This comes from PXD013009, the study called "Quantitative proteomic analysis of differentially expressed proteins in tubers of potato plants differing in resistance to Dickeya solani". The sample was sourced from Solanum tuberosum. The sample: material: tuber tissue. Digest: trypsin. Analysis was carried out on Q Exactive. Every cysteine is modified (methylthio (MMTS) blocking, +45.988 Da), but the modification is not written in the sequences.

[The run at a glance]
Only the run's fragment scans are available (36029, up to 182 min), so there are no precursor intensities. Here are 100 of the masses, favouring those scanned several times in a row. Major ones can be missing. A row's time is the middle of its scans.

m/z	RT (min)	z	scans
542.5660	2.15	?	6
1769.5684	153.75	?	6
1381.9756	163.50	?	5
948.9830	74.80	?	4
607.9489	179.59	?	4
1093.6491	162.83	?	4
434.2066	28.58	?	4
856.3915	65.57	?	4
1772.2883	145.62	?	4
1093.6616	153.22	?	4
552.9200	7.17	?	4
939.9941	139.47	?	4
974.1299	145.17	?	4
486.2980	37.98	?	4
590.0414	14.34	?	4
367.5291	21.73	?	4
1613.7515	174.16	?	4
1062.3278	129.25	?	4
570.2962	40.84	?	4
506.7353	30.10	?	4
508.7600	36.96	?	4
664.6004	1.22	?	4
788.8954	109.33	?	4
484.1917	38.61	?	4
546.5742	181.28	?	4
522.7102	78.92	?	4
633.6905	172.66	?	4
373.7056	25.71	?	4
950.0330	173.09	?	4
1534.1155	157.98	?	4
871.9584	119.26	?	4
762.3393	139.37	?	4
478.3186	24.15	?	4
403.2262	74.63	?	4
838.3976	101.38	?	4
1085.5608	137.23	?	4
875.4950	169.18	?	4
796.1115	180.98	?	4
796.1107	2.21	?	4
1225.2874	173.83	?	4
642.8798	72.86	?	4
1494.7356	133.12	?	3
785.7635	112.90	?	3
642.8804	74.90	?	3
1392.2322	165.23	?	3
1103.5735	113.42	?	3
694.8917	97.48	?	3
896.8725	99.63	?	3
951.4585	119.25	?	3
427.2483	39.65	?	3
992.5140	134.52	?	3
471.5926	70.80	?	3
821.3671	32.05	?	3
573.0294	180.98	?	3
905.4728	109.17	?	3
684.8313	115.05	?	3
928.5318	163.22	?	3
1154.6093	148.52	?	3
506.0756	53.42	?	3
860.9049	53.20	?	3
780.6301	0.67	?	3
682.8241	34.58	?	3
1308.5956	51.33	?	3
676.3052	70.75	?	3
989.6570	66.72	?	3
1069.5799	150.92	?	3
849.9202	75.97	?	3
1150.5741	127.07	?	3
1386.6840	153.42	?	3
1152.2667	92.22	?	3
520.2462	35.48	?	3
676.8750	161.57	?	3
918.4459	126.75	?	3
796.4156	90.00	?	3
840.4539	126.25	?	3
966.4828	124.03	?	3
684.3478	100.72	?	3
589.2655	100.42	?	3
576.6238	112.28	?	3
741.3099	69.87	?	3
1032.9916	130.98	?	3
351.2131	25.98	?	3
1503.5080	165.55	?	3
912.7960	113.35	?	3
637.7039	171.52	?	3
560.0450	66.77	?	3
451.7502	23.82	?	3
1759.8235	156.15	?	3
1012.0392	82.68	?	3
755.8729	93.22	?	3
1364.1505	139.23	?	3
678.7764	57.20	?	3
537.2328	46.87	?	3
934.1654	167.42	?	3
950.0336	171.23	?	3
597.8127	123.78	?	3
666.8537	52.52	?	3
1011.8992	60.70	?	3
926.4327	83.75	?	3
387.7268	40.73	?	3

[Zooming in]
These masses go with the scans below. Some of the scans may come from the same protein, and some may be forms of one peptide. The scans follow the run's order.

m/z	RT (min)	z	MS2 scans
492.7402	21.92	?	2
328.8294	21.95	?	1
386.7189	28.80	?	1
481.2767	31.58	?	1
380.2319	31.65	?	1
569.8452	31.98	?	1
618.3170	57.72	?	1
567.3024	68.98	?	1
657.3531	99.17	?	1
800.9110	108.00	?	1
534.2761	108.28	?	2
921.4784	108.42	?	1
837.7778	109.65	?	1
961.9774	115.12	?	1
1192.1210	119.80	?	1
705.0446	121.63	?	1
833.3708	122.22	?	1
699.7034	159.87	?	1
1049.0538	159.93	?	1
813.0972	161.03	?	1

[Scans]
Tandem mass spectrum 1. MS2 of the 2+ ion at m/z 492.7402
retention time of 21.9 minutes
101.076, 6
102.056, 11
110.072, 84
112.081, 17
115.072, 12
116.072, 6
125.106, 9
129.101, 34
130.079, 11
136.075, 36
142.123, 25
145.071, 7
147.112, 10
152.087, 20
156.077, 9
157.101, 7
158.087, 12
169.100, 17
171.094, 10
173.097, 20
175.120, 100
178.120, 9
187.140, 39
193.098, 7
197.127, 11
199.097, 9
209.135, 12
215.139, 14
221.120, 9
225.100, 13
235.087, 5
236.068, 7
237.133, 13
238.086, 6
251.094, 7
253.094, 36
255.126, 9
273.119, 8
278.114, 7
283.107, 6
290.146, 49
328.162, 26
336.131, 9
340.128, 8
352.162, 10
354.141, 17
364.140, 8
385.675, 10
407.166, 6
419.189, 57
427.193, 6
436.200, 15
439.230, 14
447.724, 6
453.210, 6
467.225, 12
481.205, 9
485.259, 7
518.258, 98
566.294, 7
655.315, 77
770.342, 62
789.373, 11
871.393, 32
Ion assignments: 175.120 [y(1)] | 518.258 [y(4)] | 110.072 [Imm-H] | 655.315 [y(5)] | 770.342 [y(6)] | 419.189 [y(3)] | 290.146 [y(2)] | 253.094 [internal DH] | 871.393 [y(7)] | 328.162 [y(5)++] | 354.141 [internal TDH] | 436.200 [y(7)++] | 215.139 [b(2)] | 439.230 [a(4)] | 225.100 [internal DH-CO] | 237.133 [internal HV] | 467.225 [b(4)] | 102.056 [Imm-E] | 197.127 [b(2)-H2O] | 385.675 [y(6)++] | 352.162 [internal DHV] | 336.131 [internal TDH-H2O] | 481.205 [internal DHVE] | 273.119 [y(2)-NH3] | 566.294 [b(5)] | 453.210 [internal TDHV] | 427.193 [y(7)-H2O++]
Rank 1: LTDHVEDR
Conf.: very high
From: Nascent polypeptide-associated complex subunit alpha-like UBA domain-containing protein (KY290_009679, A0ABQ7VVJ7)

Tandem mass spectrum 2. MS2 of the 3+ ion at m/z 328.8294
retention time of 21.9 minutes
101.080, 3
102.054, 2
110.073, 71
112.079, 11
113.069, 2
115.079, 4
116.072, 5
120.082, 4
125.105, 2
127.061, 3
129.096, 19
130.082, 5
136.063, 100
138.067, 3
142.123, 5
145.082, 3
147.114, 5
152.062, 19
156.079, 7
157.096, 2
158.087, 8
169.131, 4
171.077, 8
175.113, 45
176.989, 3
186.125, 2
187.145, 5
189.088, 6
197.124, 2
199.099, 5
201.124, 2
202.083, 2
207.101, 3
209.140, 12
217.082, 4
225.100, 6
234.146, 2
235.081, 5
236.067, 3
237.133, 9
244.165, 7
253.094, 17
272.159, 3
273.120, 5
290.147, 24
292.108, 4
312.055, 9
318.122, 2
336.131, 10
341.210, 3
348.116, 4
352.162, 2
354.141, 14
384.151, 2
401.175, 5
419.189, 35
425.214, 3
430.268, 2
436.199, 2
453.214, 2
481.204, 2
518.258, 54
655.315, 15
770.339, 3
Same neutral mass as scan 1, at another charge and at about the same time. Recurring here: scan 1's y(2), y(3), y(4), y(5), y(6) and y(7)++.
Ion assignments: 110.073 [Imm-H] | 518.258 [y(4)] | 419.189 [y(3)] | 290.147 [y(2)] | 655.315 [y(5)] | 354.141 [internal TDH] | 336.131 [internal TDH-H2O] | 273.120 [y(2)-NH3] | 187.145 [a(2)] | 401.175 [y(3)-H2O] | 770.339 [y(6)] | 481.204 [internal DHVE] | 352.162 [internal DHV] | 102.054 [Imm-E] | 436.199 [y(7)++]
Rank 1: LTDHVEDR
Conf.: very high
From: Nascent polypeptide-associated complex subunit alpha-like UBA domain-containing protein (KY290_009679, A0ABQ7VVJ7)

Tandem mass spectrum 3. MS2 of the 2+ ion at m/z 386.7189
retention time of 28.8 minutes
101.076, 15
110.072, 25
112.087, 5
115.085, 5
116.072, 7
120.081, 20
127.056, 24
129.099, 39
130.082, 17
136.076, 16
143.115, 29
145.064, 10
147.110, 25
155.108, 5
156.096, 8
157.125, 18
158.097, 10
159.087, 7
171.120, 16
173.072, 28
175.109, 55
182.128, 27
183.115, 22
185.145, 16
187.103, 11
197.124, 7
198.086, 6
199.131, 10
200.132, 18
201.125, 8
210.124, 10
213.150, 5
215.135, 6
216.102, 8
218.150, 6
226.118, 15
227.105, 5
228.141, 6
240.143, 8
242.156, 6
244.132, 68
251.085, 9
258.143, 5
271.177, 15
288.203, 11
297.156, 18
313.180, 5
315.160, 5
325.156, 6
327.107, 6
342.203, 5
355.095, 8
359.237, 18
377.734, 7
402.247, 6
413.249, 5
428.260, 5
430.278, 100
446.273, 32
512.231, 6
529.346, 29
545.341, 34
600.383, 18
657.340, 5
Ion assignments: 430.278 [y(4)] | 529.346 [y(5)] | 600.383 [y(6)] | 359.237 [y(3)] | 271.177 [y(2)-NH3] | 288.203 [y(2)] | 112.087 [Imm-R-NH3] | 413.249 [y(4)-NH3]
Rank 1: GDAVAAIR
Conf.: very high
From: Nascent polypeptide-associated complex subunit alpha-like UBA domain-containing protein (KY290_009679, A0ABQ7VVJ7)

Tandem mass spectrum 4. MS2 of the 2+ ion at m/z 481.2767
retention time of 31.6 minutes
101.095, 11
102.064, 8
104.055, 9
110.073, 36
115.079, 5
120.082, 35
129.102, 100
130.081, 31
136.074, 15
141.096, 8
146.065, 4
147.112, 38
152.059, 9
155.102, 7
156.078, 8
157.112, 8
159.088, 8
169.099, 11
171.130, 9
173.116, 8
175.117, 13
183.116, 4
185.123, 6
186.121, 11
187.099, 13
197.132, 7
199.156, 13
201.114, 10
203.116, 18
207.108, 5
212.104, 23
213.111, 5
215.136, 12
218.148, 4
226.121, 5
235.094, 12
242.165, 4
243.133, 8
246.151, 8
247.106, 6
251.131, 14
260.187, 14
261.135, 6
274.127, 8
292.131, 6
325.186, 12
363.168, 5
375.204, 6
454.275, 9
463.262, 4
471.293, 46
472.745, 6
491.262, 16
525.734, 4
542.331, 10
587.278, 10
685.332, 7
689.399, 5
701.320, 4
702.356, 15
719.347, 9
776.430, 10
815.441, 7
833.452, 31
Ion assignments: 129.102 [y(1)-H2O] | 471.293 [y(4)] | 147.112 [y(1)] | 120.082 [Imm-F] | 833.452 [y(8)] | 491.262 [b(5)] | 702.356 [b(7)] | 325.186 [internal PNL] | 169.099 [b(2)-NH3] | 542.331 [y(5)] | 776.430 [y(7)] | 685.332 [b(7)-NH3] | 815.441 [b(8)] | 292.131 [internal GSF] | 689.399 [y(6)] | 363.168 [internal GSFA]
Rank 1: KGSFAPNLK
Conf.: very high
From: mitogen-activated protein kinase kinase (KY290_011441, A0ABQ7W0N5)

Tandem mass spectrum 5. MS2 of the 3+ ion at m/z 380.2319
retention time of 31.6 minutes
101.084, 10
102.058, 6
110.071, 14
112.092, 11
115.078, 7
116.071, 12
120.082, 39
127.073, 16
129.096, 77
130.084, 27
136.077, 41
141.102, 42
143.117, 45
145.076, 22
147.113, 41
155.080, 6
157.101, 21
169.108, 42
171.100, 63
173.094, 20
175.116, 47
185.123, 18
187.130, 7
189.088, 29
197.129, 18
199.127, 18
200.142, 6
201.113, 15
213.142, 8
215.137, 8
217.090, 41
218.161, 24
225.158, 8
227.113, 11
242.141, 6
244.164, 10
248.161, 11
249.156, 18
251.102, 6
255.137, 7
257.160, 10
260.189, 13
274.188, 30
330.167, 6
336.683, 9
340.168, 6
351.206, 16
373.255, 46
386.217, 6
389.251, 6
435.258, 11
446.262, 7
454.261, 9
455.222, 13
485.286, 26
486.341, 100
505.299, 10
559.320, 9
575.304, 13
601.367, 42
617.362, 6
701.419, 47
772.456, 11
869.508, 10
Ion assignments: 701.419 [y(6)] | 143.117 [a(2)] | 147.113 [y(1)] | 130.084 [y(1)-NH3] | 116.071 [y(2)-NH3++] | 435.258 [y(8)++] | 772.456 [y(7)] | 248.161 [y(2)] | 869.508 [y(8)] | 505.299 [y(4)]
Rank 1: VAVPAPVKETK
Conf.: very high
From: Uridine 5'-monophosphate synthase (KY290_008473, A0ABQ7WB70)

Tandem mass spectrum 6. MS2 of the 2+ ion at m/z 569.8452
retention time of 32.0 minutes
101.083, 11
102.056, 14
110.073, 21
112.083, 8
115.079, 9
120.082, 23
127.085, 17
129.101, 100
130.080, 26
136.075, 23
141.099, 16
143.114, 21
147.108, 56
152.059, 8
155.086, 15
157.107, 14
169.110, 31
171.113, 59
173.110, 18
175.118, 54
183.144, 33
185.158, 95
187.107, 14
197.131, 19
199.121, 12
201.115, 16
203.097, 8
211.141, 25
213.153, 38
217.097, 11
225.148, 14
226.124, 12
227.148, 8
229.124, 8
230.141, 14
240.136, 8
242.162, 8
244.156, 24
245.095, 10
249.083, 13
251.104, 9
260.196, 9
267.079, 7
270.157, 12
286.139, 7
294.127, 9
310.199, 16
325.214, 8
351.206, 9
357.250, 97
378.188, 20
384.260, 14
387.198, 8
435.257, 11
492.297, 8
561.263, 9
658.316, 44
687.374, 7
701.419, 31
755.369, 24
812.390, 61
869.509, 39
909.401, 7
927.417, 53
The same neutral mass as scan 5, at another charge and at about the same time. The peaks in common include that scan's y(6), y(8) and y(8)++.
Ion assignments: 129.101 [y(1)-H2O] | 171.113 [b(2)] | 869.509 [y(8)] | 701.419 [y(6)] | 102.056 [Imm-E] | 435.257 [y(8)++]
Rank 1: VAVPAPVKETK
Conf.: high
From: Uridine 5'-monophosphate synthase (KY290_008473, A0ABQ7WB70)

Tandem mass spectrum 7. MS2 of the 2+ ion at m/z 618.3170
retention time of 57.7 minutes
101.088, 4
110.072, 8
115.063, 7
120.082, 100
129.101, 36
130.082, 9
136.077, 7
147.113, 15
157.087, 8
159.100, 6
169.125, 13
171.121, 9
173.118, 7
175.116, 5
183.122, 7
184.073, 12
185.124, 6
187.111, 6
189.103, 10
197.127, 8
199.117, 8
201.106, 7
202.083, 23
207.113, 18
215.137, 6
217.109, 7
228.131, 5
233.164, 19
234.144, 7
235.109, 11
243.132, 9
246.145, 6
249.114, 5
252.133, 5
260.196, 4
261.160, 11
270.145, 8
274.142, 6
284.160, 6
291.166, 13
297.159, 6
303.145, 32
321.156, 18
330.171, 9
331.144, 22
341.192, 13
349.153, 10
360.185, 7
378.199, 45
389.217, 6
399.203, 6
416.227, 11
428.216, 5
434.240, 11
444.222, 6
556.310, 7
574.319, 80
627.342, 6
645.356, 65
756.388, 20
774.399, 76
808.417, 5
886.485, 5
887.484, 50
Ion assignments: 120.082 [Imm-F] | 574.319 [y(6)] | 774.399 [y(8)] | 645.356 [y(7)] | 887.484 [y(9)] | 378.199 [y(4)] | 129.101 [y(1)-H2O] | 202.083 [b(3)] | 331.144 [b(4)-H2O] | 756.388 [y(8)-H2O] | 233.164 [internal FL-CO] | 207.113 [internal SF-CO] | 321.156 [a(4)] | 147.113 [y(1)] | 291.166 [y(3)] | 184.073 [b(3)-H2O] | 235.109 [internal SF] | 261.160 [internal FL] | 349.153 [b(4)] | 243.132 [internal LE] | 197.127 [internal PV] | 234.144 [y(2)] | 556.310 [y(6)-H2O] | 360.185 [y(4)-H2O] | 284.160 [internal PVS] | 274.142 [y(3)-NH3] | 444.222 [b(5)-H2O] | 215.137 [internal LE-CO] | 627.342 [y(7)-H2O] | 428.216 [internal PVSGS]
Rank 1: GGSFLEAPVSGSK
Conf.: very high
From: Uncharacterized protein (KY290_016378, A0ABQ7V888)

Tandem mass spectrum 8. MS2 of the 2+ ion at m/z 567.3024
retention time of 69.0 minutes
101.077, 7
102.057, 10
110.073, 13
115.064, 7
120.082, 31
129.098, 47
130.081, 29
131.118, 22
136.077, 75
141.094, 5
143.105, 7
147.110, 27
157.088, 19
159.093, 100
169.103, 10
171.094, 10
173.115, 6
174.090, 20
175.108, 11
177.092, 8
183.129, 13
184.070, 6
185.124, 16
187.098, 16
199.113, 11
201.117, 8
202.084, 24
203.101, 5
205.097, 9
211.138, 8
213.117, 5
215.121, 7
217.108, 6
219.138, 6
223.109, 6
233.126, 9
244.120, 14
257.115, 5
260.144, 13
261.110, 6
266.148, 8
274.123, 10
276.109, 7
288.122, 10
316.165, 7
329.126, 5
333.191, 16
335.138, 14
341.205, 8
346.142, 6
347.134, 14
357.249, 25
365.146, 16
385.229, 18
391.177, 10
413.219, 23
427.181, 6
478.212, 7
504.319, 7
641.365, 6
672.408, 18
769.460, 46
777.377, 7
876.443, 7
Ion assignments: 136.077 [Imm-Y] | 769.460 [y(7)] | 120.082 [Imm-F] | 147.110 [y(1)] | 357.249 [y(3)] | 202.084 [b(2)] | 413.219 [internal PPAF] | 174.090 [a(2)] | 672.408 [y(6)] | 385.229 [y(7)++] | 365.146 [b(3)] | 347.134 [b(3)-H2O] | 266.148 [internal PPA] | 316.165 [internal PAF] | 504.319 [y(4)] | 184.070 [b(2)-H2O]
Rank 1: NSYPPAFPLK
Conf.: very high
From: Uncharacterized protein (KY290_016378, A0ABQ7V888)

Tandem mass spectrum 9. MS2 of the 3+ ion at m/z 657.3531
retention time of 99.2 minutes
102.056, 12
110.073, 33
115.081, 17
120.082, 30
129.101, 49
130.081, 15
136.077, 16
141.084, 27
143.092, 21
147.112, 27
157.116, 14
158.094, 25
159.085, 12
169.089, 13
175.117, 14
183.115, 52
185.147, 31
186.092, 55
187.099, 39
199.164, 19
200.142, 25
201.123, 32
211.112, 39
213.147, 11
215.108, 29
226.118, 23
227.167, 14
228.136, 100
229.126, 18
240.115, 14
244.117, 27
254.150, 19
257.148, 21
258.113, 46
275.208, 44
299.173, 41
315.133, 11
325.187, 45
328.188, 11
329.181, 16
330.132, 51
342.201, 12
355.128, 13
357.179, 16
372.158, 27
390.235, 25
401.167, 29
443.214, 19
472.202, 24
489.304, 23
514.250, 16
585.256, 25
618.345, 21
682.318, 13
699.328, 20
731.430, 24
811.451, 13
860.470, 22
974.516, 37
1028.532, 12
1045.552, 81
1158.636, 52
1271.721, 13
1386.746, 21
Ion assignments: 228.136 [b(2)] | 1045.552 [y(9)] | 1158.636 [y(10)] | 330.132 [internal DVD] | 129.101 [y(1)-H2O] | 275.208 [y(2)] | 299.173 [b(3)] | 974.516 [y(8)] | 401.167 [internal ADVD] | 147.112 [y(1)] | 200.142 [a(2)] | 390.235 [y(3)] | 731.430 [y(6)] | 489.304 [y(4)] | 860.470 [y(7)] | 618.345 [y(5)] | 1386.746 [y(12)] | 699.328 [b(7)] | 443.214 [internal DVDI] | 357.179 [internal NEL] | 1271.721 [y(11)] | 342.201 [internal DII] | 102.056 [Imm-E] | 1028.532 [y(9)-NH3] | 328.188 [internal VDI] | 315.133 [internal ANE]
Rank 1: INAADVDIIANELEVDKK
Conf.: very high
From: Nascent polypeptide-associated complex subunit alpha-like UBA domain-containing protein (KY290_009679, A0ABQ7VVJ7)

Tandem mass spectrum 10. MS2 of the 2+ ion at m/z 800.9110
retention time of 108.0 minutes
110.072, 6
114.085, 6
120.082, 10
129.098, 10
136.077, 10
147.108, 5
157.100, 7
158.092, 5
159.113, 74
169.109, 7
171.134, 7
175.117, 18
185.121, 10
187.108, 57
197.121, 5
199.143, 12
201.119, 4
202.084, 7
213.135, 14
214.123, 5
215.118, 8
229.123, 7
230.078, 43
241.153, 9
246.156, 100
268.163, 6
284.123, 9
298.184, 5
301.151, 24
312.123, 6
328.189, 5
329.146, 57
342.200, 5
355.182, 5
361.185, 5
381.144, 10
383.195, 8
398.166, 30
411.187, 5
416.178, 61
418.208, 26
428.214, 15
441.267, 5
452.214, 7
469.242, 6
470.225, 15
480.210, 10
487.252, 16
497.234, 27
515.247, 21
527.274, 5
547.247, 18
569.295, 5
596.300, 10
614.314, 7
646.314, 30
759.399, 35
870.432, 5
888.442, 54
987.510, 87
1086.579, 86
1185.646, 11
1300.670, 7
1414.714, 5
Ion assignments: 246.156 [y(2)] | 987.510 [y(9)] | 1086.579 [y(10)] | 159.113 [a(2)] | 416.178 [b(4)] | 187.108 [b(2)] | 329.146 [internal VND] | 888.442 [y(8)] | 230.078 [internal ND] | 759.399 [y(7)] | 398.166 [b(4)-H2O] | 646.314 [y(6)] | 497.234 [b(5)-H2O] | 418.208 [y(4)] | 301.151 [b(3)] | 515.247 [b(5)] | 547.247 [y(5)] | 175.117 [y(1)] | 487.252 [a(5)] | 428.214 [internal VNDV] | 199.143 [internal VV] | 1185.646 [y(11)] | 596.300 [b(6)-H2O] | 284.123 [b(3)-NH3] | 1300.670 [y(12)] | 614.314 [b(6)] | 202.084 [internal ND-CO] | 1414.714 [y(13)] | 328.189 [internal VVE] | 870.432 [y(8)-H2O] | 342.200 [internal VEI] | 158.092 [y(1)-NH3] | 361.185 [y(3)]
Rank 1: SVNDVVVEIVEGDAR
Conf.: very high
From: UspA domain-containing protein (KY290_027020, A0ABQ7UFK3)

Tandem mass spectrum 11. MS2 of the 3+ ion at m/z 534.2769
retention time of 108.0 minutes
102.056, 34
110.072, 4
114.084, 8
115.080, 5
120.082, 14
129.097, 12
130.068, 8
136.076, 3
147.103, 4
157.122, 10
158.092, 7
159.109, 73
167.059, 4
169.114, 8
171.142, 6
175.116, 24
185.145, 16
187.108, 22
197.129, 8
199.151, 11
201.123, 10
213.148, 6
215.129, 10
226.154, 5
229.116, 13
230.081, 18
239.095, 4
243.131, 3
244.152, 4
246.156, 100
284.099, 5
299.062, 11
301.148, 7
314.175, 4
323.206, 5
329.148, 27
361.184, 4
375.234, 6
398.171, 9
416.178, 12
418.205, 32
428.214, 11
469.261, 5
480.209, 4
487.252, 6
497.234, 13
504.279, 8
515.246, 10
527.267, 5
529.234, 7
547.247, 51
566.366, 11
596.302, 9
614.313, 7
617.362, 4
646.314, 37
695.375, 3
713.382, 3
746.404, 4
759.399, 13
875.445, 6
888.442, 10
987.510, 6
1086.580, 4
Same neutral mass as scan 10, in a different charge state and at about the same time. Shared peaks include scan 10's y(3), y(4), y(5), y(6), y(7), y(8), y(9) and y(10).
Ion assignments: 246.156 [y(2)] | 547.247 [y(5)] | 646.314 [y(6)] | 102.056 [Imm-E] | 418.205 [y(4)] | 329.148 [internal VND] | 187.108 [b(2)] | 759.399 [y(7)] | 497.234 [b(5)-H2O] | 229.116 [internal VE] | 416.178 [b(4)] | 428.214 [internal VNDV] | 201.123 [internal VE-CO] | 515.246 [b(5)] | 888.442 [y(8)] | 596.302 [b(6)-H2O] | 398.171 [b(4)-H2O] | 614.313 [b(6)] | 158.092 [y(1)-NH3] | 301.148 [b(3)] | 529.234 [y(5)-H2O] | 987.510 [y(9)] | 487.252 [a(5)] | 361.184 [y(3)] | 1086.580 [y(10)] | 695.375 [b(7)-H2O] | 713.382 [b(7)]
Rank 1: SVNDVVVEIVEGDAR
Conf.: very high
From: UspA domain-containing protein (KY290_027020, A0ABQ7UFK3)

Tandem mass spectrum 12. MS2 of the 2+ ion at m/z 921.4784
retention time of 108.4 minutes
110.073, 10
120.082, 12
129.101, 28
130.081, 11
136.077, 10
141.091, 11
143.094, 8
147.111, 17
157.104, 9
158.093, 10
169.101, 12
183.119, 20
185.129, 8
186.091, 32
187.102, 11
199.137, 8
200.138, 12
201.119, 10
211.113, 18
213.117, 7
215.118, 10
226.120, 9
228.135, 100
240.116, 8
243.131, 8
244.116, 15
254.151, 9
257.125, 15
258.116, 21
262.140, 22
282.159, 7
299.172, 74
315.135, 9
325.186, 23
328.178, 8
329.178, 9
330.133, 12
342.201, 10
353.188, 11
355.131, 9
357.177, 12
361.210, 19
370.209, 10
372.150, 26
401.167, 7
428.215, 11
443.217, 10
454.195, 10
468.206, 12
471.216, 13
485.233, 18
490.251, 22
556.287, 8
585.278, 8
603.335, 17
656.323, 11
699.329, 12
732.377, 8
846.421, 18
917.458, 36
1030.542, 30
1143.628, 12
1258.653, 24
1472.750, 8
Relative to scan 9, this peptide measures about 128.10 Da lighter. The peaks in common include that scan's b(2), b(3), b(7) and y(1). Moved by the same mass: that scan's y(3) to 262.140 (y(2) here), y(4) to 361.210 (y(3) here), y(5) to 490.251 (y(4) here), y(6) to 603.335 (y(5) here), y(7) to 732.377 (y(6) here).
Ion assignments: 228.135 [b(2)] | 299.172 [b(3)] | 917.458 [y(8)] | 1030.542 [y(9)] | 129.101 [y(1)-H2O] | 372.150 [internal NAAD] | 1258.653 [y(11)] | 262.140 [y(2)] | 490.251 [y(4)] | 361.210 [y(3)] | 485.233 [b(5)] | 846.421 [y(7)] | 147.111 [y(1)] | 603.335 [y(5)] | 257.125 [internal NAA] | 468.206 [b(5)-NH3] | 357.177 [internal NEL] | 200.138 [a(2)] | 699.329 [b(7)] | 1143.628 [y(10)] | 428.215 [internal IANE] | 342.201 [internal DII] | 443.217 [internal DVDI] | 370.209 [b(4)] | 732.377 [y(6)] | 1472.750 [y(13)] | 185.129 [internal IA] | 401.167 [internal ADVD]
Rank 1: INAADVDIIANELEVDK
Conf.: very high
From: Nascent polypeptide-associated complex subunit alpha-like UBA domain-containing protein (KY290_009679, A0ABQ7VVJ7)

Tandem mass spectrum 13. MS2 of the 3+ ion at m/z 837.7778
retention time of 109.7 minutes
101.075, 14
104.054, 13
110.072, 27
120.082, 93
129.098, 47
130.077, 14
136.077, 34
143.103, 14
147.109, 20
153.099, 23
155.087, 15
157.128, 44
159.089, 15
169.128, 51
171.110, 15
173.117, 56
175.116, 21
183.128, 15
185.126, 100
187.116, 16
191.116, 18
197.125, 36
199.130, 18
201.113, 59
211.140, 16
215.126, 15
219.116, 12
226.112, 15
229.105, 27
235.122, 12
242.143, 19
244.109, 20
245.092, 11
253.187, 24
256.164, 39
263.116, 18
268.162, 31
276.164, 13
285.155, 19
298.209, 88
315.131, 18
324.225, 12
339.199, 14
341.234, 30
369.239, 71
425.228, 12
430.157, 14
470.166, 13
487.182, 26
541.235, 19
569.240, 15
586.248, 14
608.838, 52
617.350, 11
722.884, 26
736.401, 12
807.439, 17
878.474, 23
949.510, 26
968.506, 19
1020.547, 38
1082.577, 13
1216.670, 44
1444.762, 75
Ion assignments: 185.126 [b(2)] | 120.082 [Imm-F] | 298.209 [b(3)] | 1444.762 [y(14)] | 608.838 [y(12)++] | 1216.670 [y(12)] | 256.164 [internal ALA] | 1020.547 [y(10)] | 949.510 [y(9)] | 722.884 [y(14)++] | 878.474 [y(8)] | 968.506 [b(10)] | 285.155 [internal NAV] | 315.131 [internal ENA] | 807.439 [y(7)] | 430.157 [internal DENA] | 104.054 [Imm-M] | 736.401 [y(6)]
Rank 1: LALALGDENAVPMPVAAAANEAFKK
Conf.: high
From: Uncharacterized protein (KY290_016378, A0ABQ7V888)

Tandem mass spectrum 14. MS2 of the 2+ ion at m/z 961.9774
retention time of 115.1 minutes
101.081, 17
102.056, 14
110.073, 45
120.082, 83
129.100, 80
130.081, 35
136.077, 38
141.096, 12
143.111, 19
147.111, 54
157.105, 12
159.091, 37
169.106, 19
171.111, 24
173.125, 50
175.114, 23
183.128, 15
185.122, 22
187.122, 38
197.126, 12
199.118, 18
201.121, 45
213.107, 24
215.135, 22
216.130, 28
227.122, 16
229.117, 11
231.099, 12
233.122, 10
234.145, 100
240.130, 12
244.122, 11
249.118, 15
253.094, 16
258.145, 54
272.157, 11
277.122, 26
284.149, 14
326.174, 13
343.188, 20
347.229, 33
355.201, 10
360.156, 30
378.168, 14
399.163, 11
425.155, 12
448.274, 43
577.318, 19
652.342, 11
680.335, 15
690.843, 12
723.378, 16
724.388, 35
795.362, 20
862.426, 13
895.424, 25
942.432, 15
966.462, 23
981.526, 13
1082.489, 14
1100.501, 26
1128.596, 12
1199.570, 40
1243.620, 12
Ion assignments: 234.145 [y(2)] | 120.082 [Imm-F] | 258.145 [b(3)] | 147.111 [y(1)] | 201.121 [b(2)] | 110.073 [Imm-H] | 448.274 [y(4)] | 1199.570 [b(12)] | 724.388 [y(6)] | 347.229 [y(3)] | 360.156 [internal FET-H2O] | 1100.501 [b(11)] | 171.111 [internal LG] | 795.362 [b(8)] | 577.318 [y(5)] | 253.094 [internal DH] | 942.432 [b(9)] | 680.335 [b(7)] | 102.056 [Imm-E] | 378.168 [internal FET] | 1082.489 [b(11)-H2O] | 981.526 [y(9)] | 690.843 [y(12)++] | 231.099 [internal ET] | 1243.620 [y(11)] | 1128.596 [y(10)] | 652.342 [a(7)]
Rank 1: SLGLGDHDFSAVFETLSK
Conf.: very high
From: Uncharacterized protein (KY290_016378, A0ABQ7V888)

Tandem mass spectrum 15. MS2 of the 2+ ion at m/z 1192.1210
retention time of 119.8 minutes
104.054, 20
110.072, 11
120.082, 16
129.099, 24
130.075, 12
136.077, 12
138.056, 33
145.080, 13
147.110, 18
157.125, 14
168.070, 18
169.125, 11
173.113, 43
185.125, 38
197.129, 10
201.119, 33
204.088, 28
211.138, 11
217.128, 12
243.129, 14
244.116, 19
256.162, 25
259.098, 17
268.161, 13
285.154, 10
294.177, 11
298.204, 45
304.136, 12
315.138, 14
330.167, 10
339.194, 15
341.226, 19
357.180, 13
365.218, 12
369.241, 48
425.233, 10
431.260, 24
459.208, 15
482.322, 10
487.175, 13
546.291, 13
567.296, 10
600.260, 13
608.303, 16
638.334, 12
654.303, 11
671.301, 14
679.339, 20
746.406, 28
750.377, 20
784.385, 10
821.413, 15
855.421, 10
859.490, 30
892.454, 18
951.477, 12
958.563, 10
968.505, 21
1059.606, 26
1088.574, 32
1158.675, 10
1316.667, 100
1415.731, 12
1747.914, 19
Against scan 13, this peptide measures about 128.08 Da lighter. Shared peaks include scan 13's b(2) and b(10). Moved by the same mass: scan 13's y(6) to 608.303 (y(5) here), y(7) to 679.339 (y(6) here), y(8) to 750.377 (y(7) here), y(9) to 821.413 (y(8) here), y(10) to 892.454 (y(9) here).
Ion assignments: 1316.667 [y(13)] | 185.125 [b(2)] | 1088.574 [y(11)] | 968.505 [b(10)] | 679.339 [y(6)] | 104.054 [Imm-M] | 750.377 [y(7)] | 892.454 [y(9)] | 147.110 [y(1)] | 120.082 [Imm-F] | 608.303 [y(5)] | 821.413 [y(8)] | 951.477 [b(10)-NH3] | 365.218 [y(3)] | 1415.731 [y(14)] | 294.177 [y(2)] | 567.296 [internal PMPVAA] | 285.154 [internal NAV]
Rank 1: LALALGDENAVPMPVAAAANEAFK
Conf.: very high
From: Uncharacterized protein (KY290_016378, A0ABQ7V888)

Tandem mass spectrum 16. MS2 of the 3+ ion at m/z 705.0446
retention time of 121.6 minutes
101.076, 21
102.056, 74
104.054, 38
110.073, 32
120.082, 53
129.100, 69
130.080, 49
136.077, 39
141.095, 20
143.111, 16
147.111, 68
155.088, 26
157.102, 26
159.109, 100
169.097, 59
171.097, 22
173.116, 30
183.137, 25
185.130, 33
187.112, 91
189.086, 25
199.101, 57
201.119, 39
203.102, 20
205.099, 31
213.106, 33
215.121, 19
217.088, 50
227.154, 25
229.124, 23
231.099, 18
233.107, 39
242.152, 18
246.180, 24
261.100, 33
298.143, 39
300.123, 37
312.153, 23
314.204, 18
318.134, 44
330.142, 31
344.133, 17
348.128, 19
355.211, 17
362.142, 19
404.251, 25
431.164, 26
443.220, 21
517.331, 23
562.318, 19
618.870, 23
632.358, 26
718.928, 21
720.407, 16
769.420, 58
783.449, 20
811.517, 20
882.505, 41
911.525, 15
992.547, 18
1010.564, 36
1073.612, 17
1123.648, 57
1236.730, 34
Ion assignments: 102.056 [Imm-E] | 147.111 [y(1)] | 169.097 [b(2)-H2O] | 769.420 [y(7)] | 1123.648 [y(10)] | 882.505 [y(8)] | 298.143 [b(3)-H2O] | 104.054 [Imm-M] | 1010.564 [y(9)] | 1236.730 [y(11)] | 110.073 [Imm-H] | 632.358 [y(6)] | 404.251 [y(4)] | 246.180 [y(2)] | 517.331 [y(5)] | 618.870 [y(11)++] | 718.928 [y(13)++] | 783.449 [y(14)++] | 992.547 [y(9)-H2O]
Rank 1: VSETMESIILQLHDISAVK
Conf.: very high
From: Uridine 5'-monophosphate synthase (KY290_008473, A0ABQ7WB70)

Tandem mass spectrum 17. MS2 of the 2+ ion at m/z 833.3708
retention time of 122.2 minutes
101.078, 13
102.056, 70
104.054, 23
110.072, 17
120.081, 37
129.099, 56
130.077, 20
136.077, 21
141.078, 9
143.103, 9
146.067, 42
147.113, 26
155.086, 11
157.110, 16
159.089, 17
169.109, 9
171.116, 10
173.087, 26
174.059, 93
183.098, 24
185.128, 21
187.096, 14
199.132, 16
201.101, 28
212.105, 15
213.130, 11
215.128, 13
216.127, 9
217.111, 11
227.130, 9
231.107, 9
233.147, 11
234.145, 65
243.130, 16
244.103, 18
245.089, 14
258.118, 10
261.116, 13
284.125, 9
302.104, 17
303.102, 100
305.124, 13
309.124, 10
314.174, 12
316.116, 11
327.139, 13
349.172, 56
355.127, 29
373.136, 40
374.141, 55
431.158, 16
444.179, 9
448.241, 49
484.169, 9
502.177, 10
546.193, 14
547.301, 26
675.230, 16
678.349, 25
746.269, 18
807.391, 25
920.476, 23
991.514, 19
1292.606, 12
Ion assignments: 303.102 [b(2)] | 174.059 [b(1)] | 102.056 [Imm-E] | 234.145 [y(2)] | 349.172 [y(3)] | 374.141 [b(3)] | 448.241 [y(4)] | 373.136 [internal EAGD] | 147.113 [y(1)] | 678.349 [y(6)] | 807.391 [y(7)] | 920.476 [y(8)] | 104.054 [Imm-M] | 185.128 [internal AL] | 991.514 [y(9)] | 746.269 [b(7)] | 675.230 [b(6)] | 431.158 [b(4)] | 546.193 [b(5)] | 1292.606 [y(12)] | 314.174 [internal EAL] | 316.116 [internal DEA]
Rank 1: (+42.01)-MEAGDEALEMVVDSK
Conf.: very high
From: Nascent polypeptide-associated complex subunit alpha-like UBA domain-containing protein (KY290_009679, A0ABQ7VVJ7)

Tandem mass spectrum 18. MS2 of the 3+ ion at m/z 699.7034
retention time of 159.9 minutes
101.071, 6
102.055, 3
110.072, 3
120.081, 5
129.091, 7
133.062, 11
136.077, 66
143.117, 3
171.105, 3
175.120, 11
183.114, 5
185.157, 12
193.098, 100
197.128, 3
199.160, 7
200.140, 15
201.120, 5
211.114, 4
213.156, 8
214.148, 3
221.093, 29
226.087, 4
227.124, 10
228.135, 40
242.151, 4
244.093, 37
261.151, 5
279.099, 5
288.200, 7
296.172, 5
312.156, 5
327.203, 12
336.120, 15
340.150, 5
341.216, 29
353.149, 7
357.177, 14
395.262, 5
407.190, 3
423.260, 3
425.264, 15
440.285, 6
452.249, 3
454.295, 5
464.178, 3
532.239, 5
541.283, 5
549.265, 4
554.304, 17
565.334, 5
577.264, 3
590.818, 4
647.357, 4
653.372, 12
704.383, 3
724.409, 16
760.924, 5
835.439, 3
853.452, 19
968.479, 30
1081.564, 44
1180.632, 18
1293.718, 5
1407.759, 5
Ion assignments: 193.098 [a(2)] | 136.077 [Imm-Y] | 1081.564 [y(9)] | 228.135 [internal LN] | 244.093 [internal DQ] | 968.479 [y(8)] | 221.093 [b(2)] | 341.216 [internal LLN] | 853.452 [y(7)] | 1180.632 [y(10)] | 554.304 [y(4)] | 724.409 [y(6)] | 336.120 [b(3)] | 200.140 [internal LN-CO] | 425.264 [y(3)] | 357.177 [internal DQL] | 327.203 [internal NLV] | 653.372 [y(5)] | 175.120 [y(1)] | 288.200 [y(2)] | 440.285 [internal LNLV] | 101.071 [Imm-Q] | 541.283 [y(9)++] | 1407.759 [y(12)] | 279.099 [internal YD] | 1293.718 [y(11)] | 760.924 [y(13)++] | 242.151 [internal QL] | 647.357 [y(11)++] | 590.818 [y(10)++] | 549.265 [a(5)] | 704.383 [y(12)++] | 577.264 [b(5)] | 102.055 [Imm-E] | 110.072 [Imm-H] | 464.178 [b(4)] | 835.439 [y(7)-H2O]
Rank 1: GYDQLLNLVLDEAVEHLR
Conf.: very high
From: Sm domain-containing protein (KY290_035813, A0ABQ7TSJ7)

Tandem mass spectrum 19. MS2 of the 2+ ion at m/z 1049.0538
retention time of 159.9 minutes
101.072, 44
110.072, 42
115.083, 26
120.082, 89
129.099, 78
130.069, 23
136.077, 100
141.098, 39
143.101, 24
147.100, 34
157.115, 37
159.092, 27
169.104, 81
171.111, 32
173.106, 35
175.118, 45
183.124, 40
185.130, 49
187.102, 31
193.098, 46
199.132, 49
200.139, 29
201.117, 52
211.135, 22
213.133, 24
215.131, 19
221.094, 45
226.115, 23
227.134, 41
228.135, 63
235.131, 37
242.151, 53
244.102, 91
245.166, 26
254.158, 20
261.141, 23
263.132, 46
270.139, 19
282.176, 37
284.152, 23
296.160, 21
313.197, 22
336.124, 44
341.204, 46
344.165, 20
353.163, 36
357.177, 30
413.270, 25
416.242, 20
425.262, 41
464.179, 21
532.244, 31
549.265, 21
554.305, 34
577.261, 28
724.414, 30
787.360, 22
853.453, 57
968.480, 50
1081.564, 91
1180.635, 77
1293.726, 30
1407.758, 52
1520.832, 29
Same neutral mass as scan 18, in a different charge state and at about the same time. The peaks in common include scan 18's y(4), y(6), y(7), y(8), y(9), y(10), y(11) and y(12).
Ion assignments: 136.077 [Imm-Y] | 1081.564 [y(9)] | 1180.635 [y(10)] | 853.453 [y(7)] | 1407.758 [y(12)] | 968.480 [y(8)] | 193.098 [a(2)] | 175.118 [y(1)] | 221.094 [b(2)] | 101.072 [Imm-Q] | 336.124 [b(3)] | 110.072 [Imm-H] | 425.262 [y(3)] | 554.305 [y(4)] | 357.177 [internal DQL] | 1293.726 [y(11)] | 724.414 [y(6)] | 1520.832 [y(13)] | 577.261 [b(5)] | 787.360 [b(7)-NH3] | 464.179 [b(4)] | 549.265 [a(5)]
Rank 1: GYDQLLNLVLDEAVEHLR
Conf.: very high
From: Sm domain-containing protein (KY290_035813, A0ABQ7TSJ7)

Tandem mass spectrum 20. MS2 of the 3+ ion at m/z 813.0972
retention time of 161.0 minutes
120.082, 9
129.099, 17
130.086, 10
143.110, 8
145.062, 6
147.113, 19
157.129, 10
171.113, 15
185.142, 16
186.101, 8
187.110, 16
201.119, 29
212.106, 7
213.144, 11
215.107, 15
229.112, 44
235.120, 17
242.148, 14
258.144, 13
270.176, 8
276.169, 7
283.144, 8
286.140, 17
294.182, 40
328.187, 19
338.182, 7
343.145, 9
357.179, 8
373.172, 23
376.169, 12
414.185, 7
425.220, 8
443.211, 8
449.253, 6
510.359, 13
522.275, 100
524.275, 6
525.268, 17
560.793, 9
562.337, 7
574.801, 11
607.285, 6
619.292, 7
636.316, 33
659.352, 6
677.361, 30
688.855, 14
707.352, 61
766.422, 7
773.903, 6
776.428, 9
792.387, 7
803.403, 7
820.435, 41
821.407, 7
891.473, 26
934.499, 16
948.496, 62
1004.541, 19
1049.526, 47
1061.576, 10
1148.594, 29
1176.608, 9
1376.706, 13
Ion assignments: 522.275 [y(4)] | 948.496 [y(9)] | 707.352 [y(6)] | 1049.526 [b(10)] | 820.435 [y(7)] | 294.182 [y(2)] | 636.316 [y(5)] | 677.361 [internal PHTLLD] | 1148.594 [b(11)] | 891.473 [y(8)] | 373.172 [b(4)] | 147.113 [y(1)] | 328.187 [internal LDV] | 235.120 [internal PH] | 525.268 [b(10)++] | 286.140 [internal GLD] | 934.499 [b(9)] | 171.113 [internal GL] | 242.148 [internal LGA] | 688.855 [b(13)++] | 1376.706 [b(13)] | 258.144 [b(3)] | 376.169 [internal PMF] | 574.801 [b(11)++] | 1061.576 [y(10)] | 130.086 [y(1)-NH3] | 120.082 [Imm-F] | 1176.608 [y(11)] | 343.145 [internal NPM] | 443.211 [internal DVLD] | 425.220 [y(3)] | 357.179 [internal DLGA] | 562.337 [internal PHTLL] | 803.403 [b(8)-H2O] | 619.292 [y(5)-NH3] | 276.169 [y(2)-H2O] | 821.407 [b(8)] | 145.062 [b(2)] | 607.285 [b(6)] | 773.903 [b(15)++] | 449.253 [internal PHTL]
Rank 1: SGLDPHTLLDVLDLGAIANPMFK
Conf.: very high
From: Uncharacterized protein (KY290_016378, A0ABQ7V888)

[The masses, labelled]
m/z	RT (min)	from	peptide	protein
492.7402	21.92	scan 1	LTDHVEDR	Nascent polypeptide-associated complex subunit alpha-like UBA domain-containing protein (A0ABQ7VVJ7)
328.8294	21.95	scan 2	LTDHVEDR	Nascent polypeptide-associated complex subunit alpha-like UBA domain-containing protein (A0ABQ7VVJ7)
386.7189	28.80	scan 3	GDAVAAIR	Nascent polypeptide-associated complex subunit alpha-like UBA domain-containing protein (A0ABQ7VVJ7)
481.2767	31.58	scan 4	KGSFAPNLK	mitogen-activated protein kinase kinase (A0ABQ7W0N5)
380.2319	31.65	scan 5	VAVPAPVKETK	Uridine 5'-monophosphate synthase (A0ABQ7WB70)
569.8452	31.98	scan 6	VAVPAPVKETK	Uridine 5'-monophosphate synthase (A0ABQ7WB70)
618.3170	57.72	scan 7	GGSFLEAPVSGSK	Uncharacterized protein (A0ABQ7V888)
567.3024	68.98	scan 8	NSYPPAFPLK	Uncharacterized protein (A0ABQ7V888)
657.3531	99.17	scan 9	INAADVDIIANELEVDKK	Nascent polypeptide-associated complex subunit alpha-like UBA domain-containing protein (A0ABQ7VVJ7)
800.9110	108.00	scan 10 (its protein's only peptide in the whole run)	SVNDVVVEIVEGDAR	UspA domain-containing protein (A0ABQ7UFK3) (rests on one peptide)
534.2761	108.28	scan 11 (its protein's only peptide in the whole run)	SVNDVVVEIVEGDAR	UspA domain-containing protein (A0ABQ7UFK3) (rests on one peptide)
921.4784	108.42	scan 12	INAADVDIIANELEVDK	Nascent polypeptide-associated complex subunit alpha-like UBA domain-containing protein (A0ABQ7VVJ7)
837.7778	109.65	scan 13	LALALGDENAVPMPVAAAANEAFKK	Uncharacterized protein (A0ABQ7V888)
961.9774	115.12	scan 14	SLGLGDHDFSAVFETLSK	Uncharacterized protein (A0ABQ7V888)
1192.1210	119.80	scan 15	LALALGDENAVPMPVAAAANEAFK	Uncharacterized protein (A0ABQ7V888)
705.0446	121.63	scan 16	VSETMESIILQLHDISAVK	Uridine 5'-monophosphate synthase (A0ABQ7WB70)
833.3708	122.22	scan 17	(+42.01)-MEAGDEALEMVVDSK	Nascent polypeptide-associated complex subunit alpha-like UBA domain-containing protein (A0ABQ7VVJ7)
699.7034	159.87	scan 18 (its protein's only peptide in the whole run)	GYDQLLNLVLDEAVEHLR	Sm domain-containing protein (A0ABQ7TSJ7) (rests on one peptide)
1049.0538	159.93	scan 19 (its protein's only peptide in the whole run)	GYDQLLNLVLDEAVEHLR	Sm domain-containing protein (A0ABQ7TSJ7) (rests on one peptide)
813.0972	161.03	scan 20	SGLDPHTLLDVLDLGAIANPMFK	Uncharacterized protein (A0ABQ7V888)

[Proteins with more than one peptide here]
- Scans 1, 2, 3, 9, 12 and 17: 5 peptides of Nascent polypeptide-associated complex subunit alpha-like UBA domain-containing protein (KY290_009679, A0ABQ7VVJ7). These scans cover residues 1-15, 27-34, 71-88 and 99-106 of its 110 residues.
- Scans 5, 6 and 16: 2 peptides of Uridine 5'-monophosphate synthase (KY290_008473, A0ABQ7WB70). These scans cover residues 2-20 and 204-214 of its 779 residues.
- Scans 7, 8, 13, 14, 15 and 20: 6 peptides of Uncharacterized protein (KY290_016378, A0ABQ7V888). These scans cover residues 113-125, 195-217, 226-235, 243-267 and 270-287 of its 287 residues.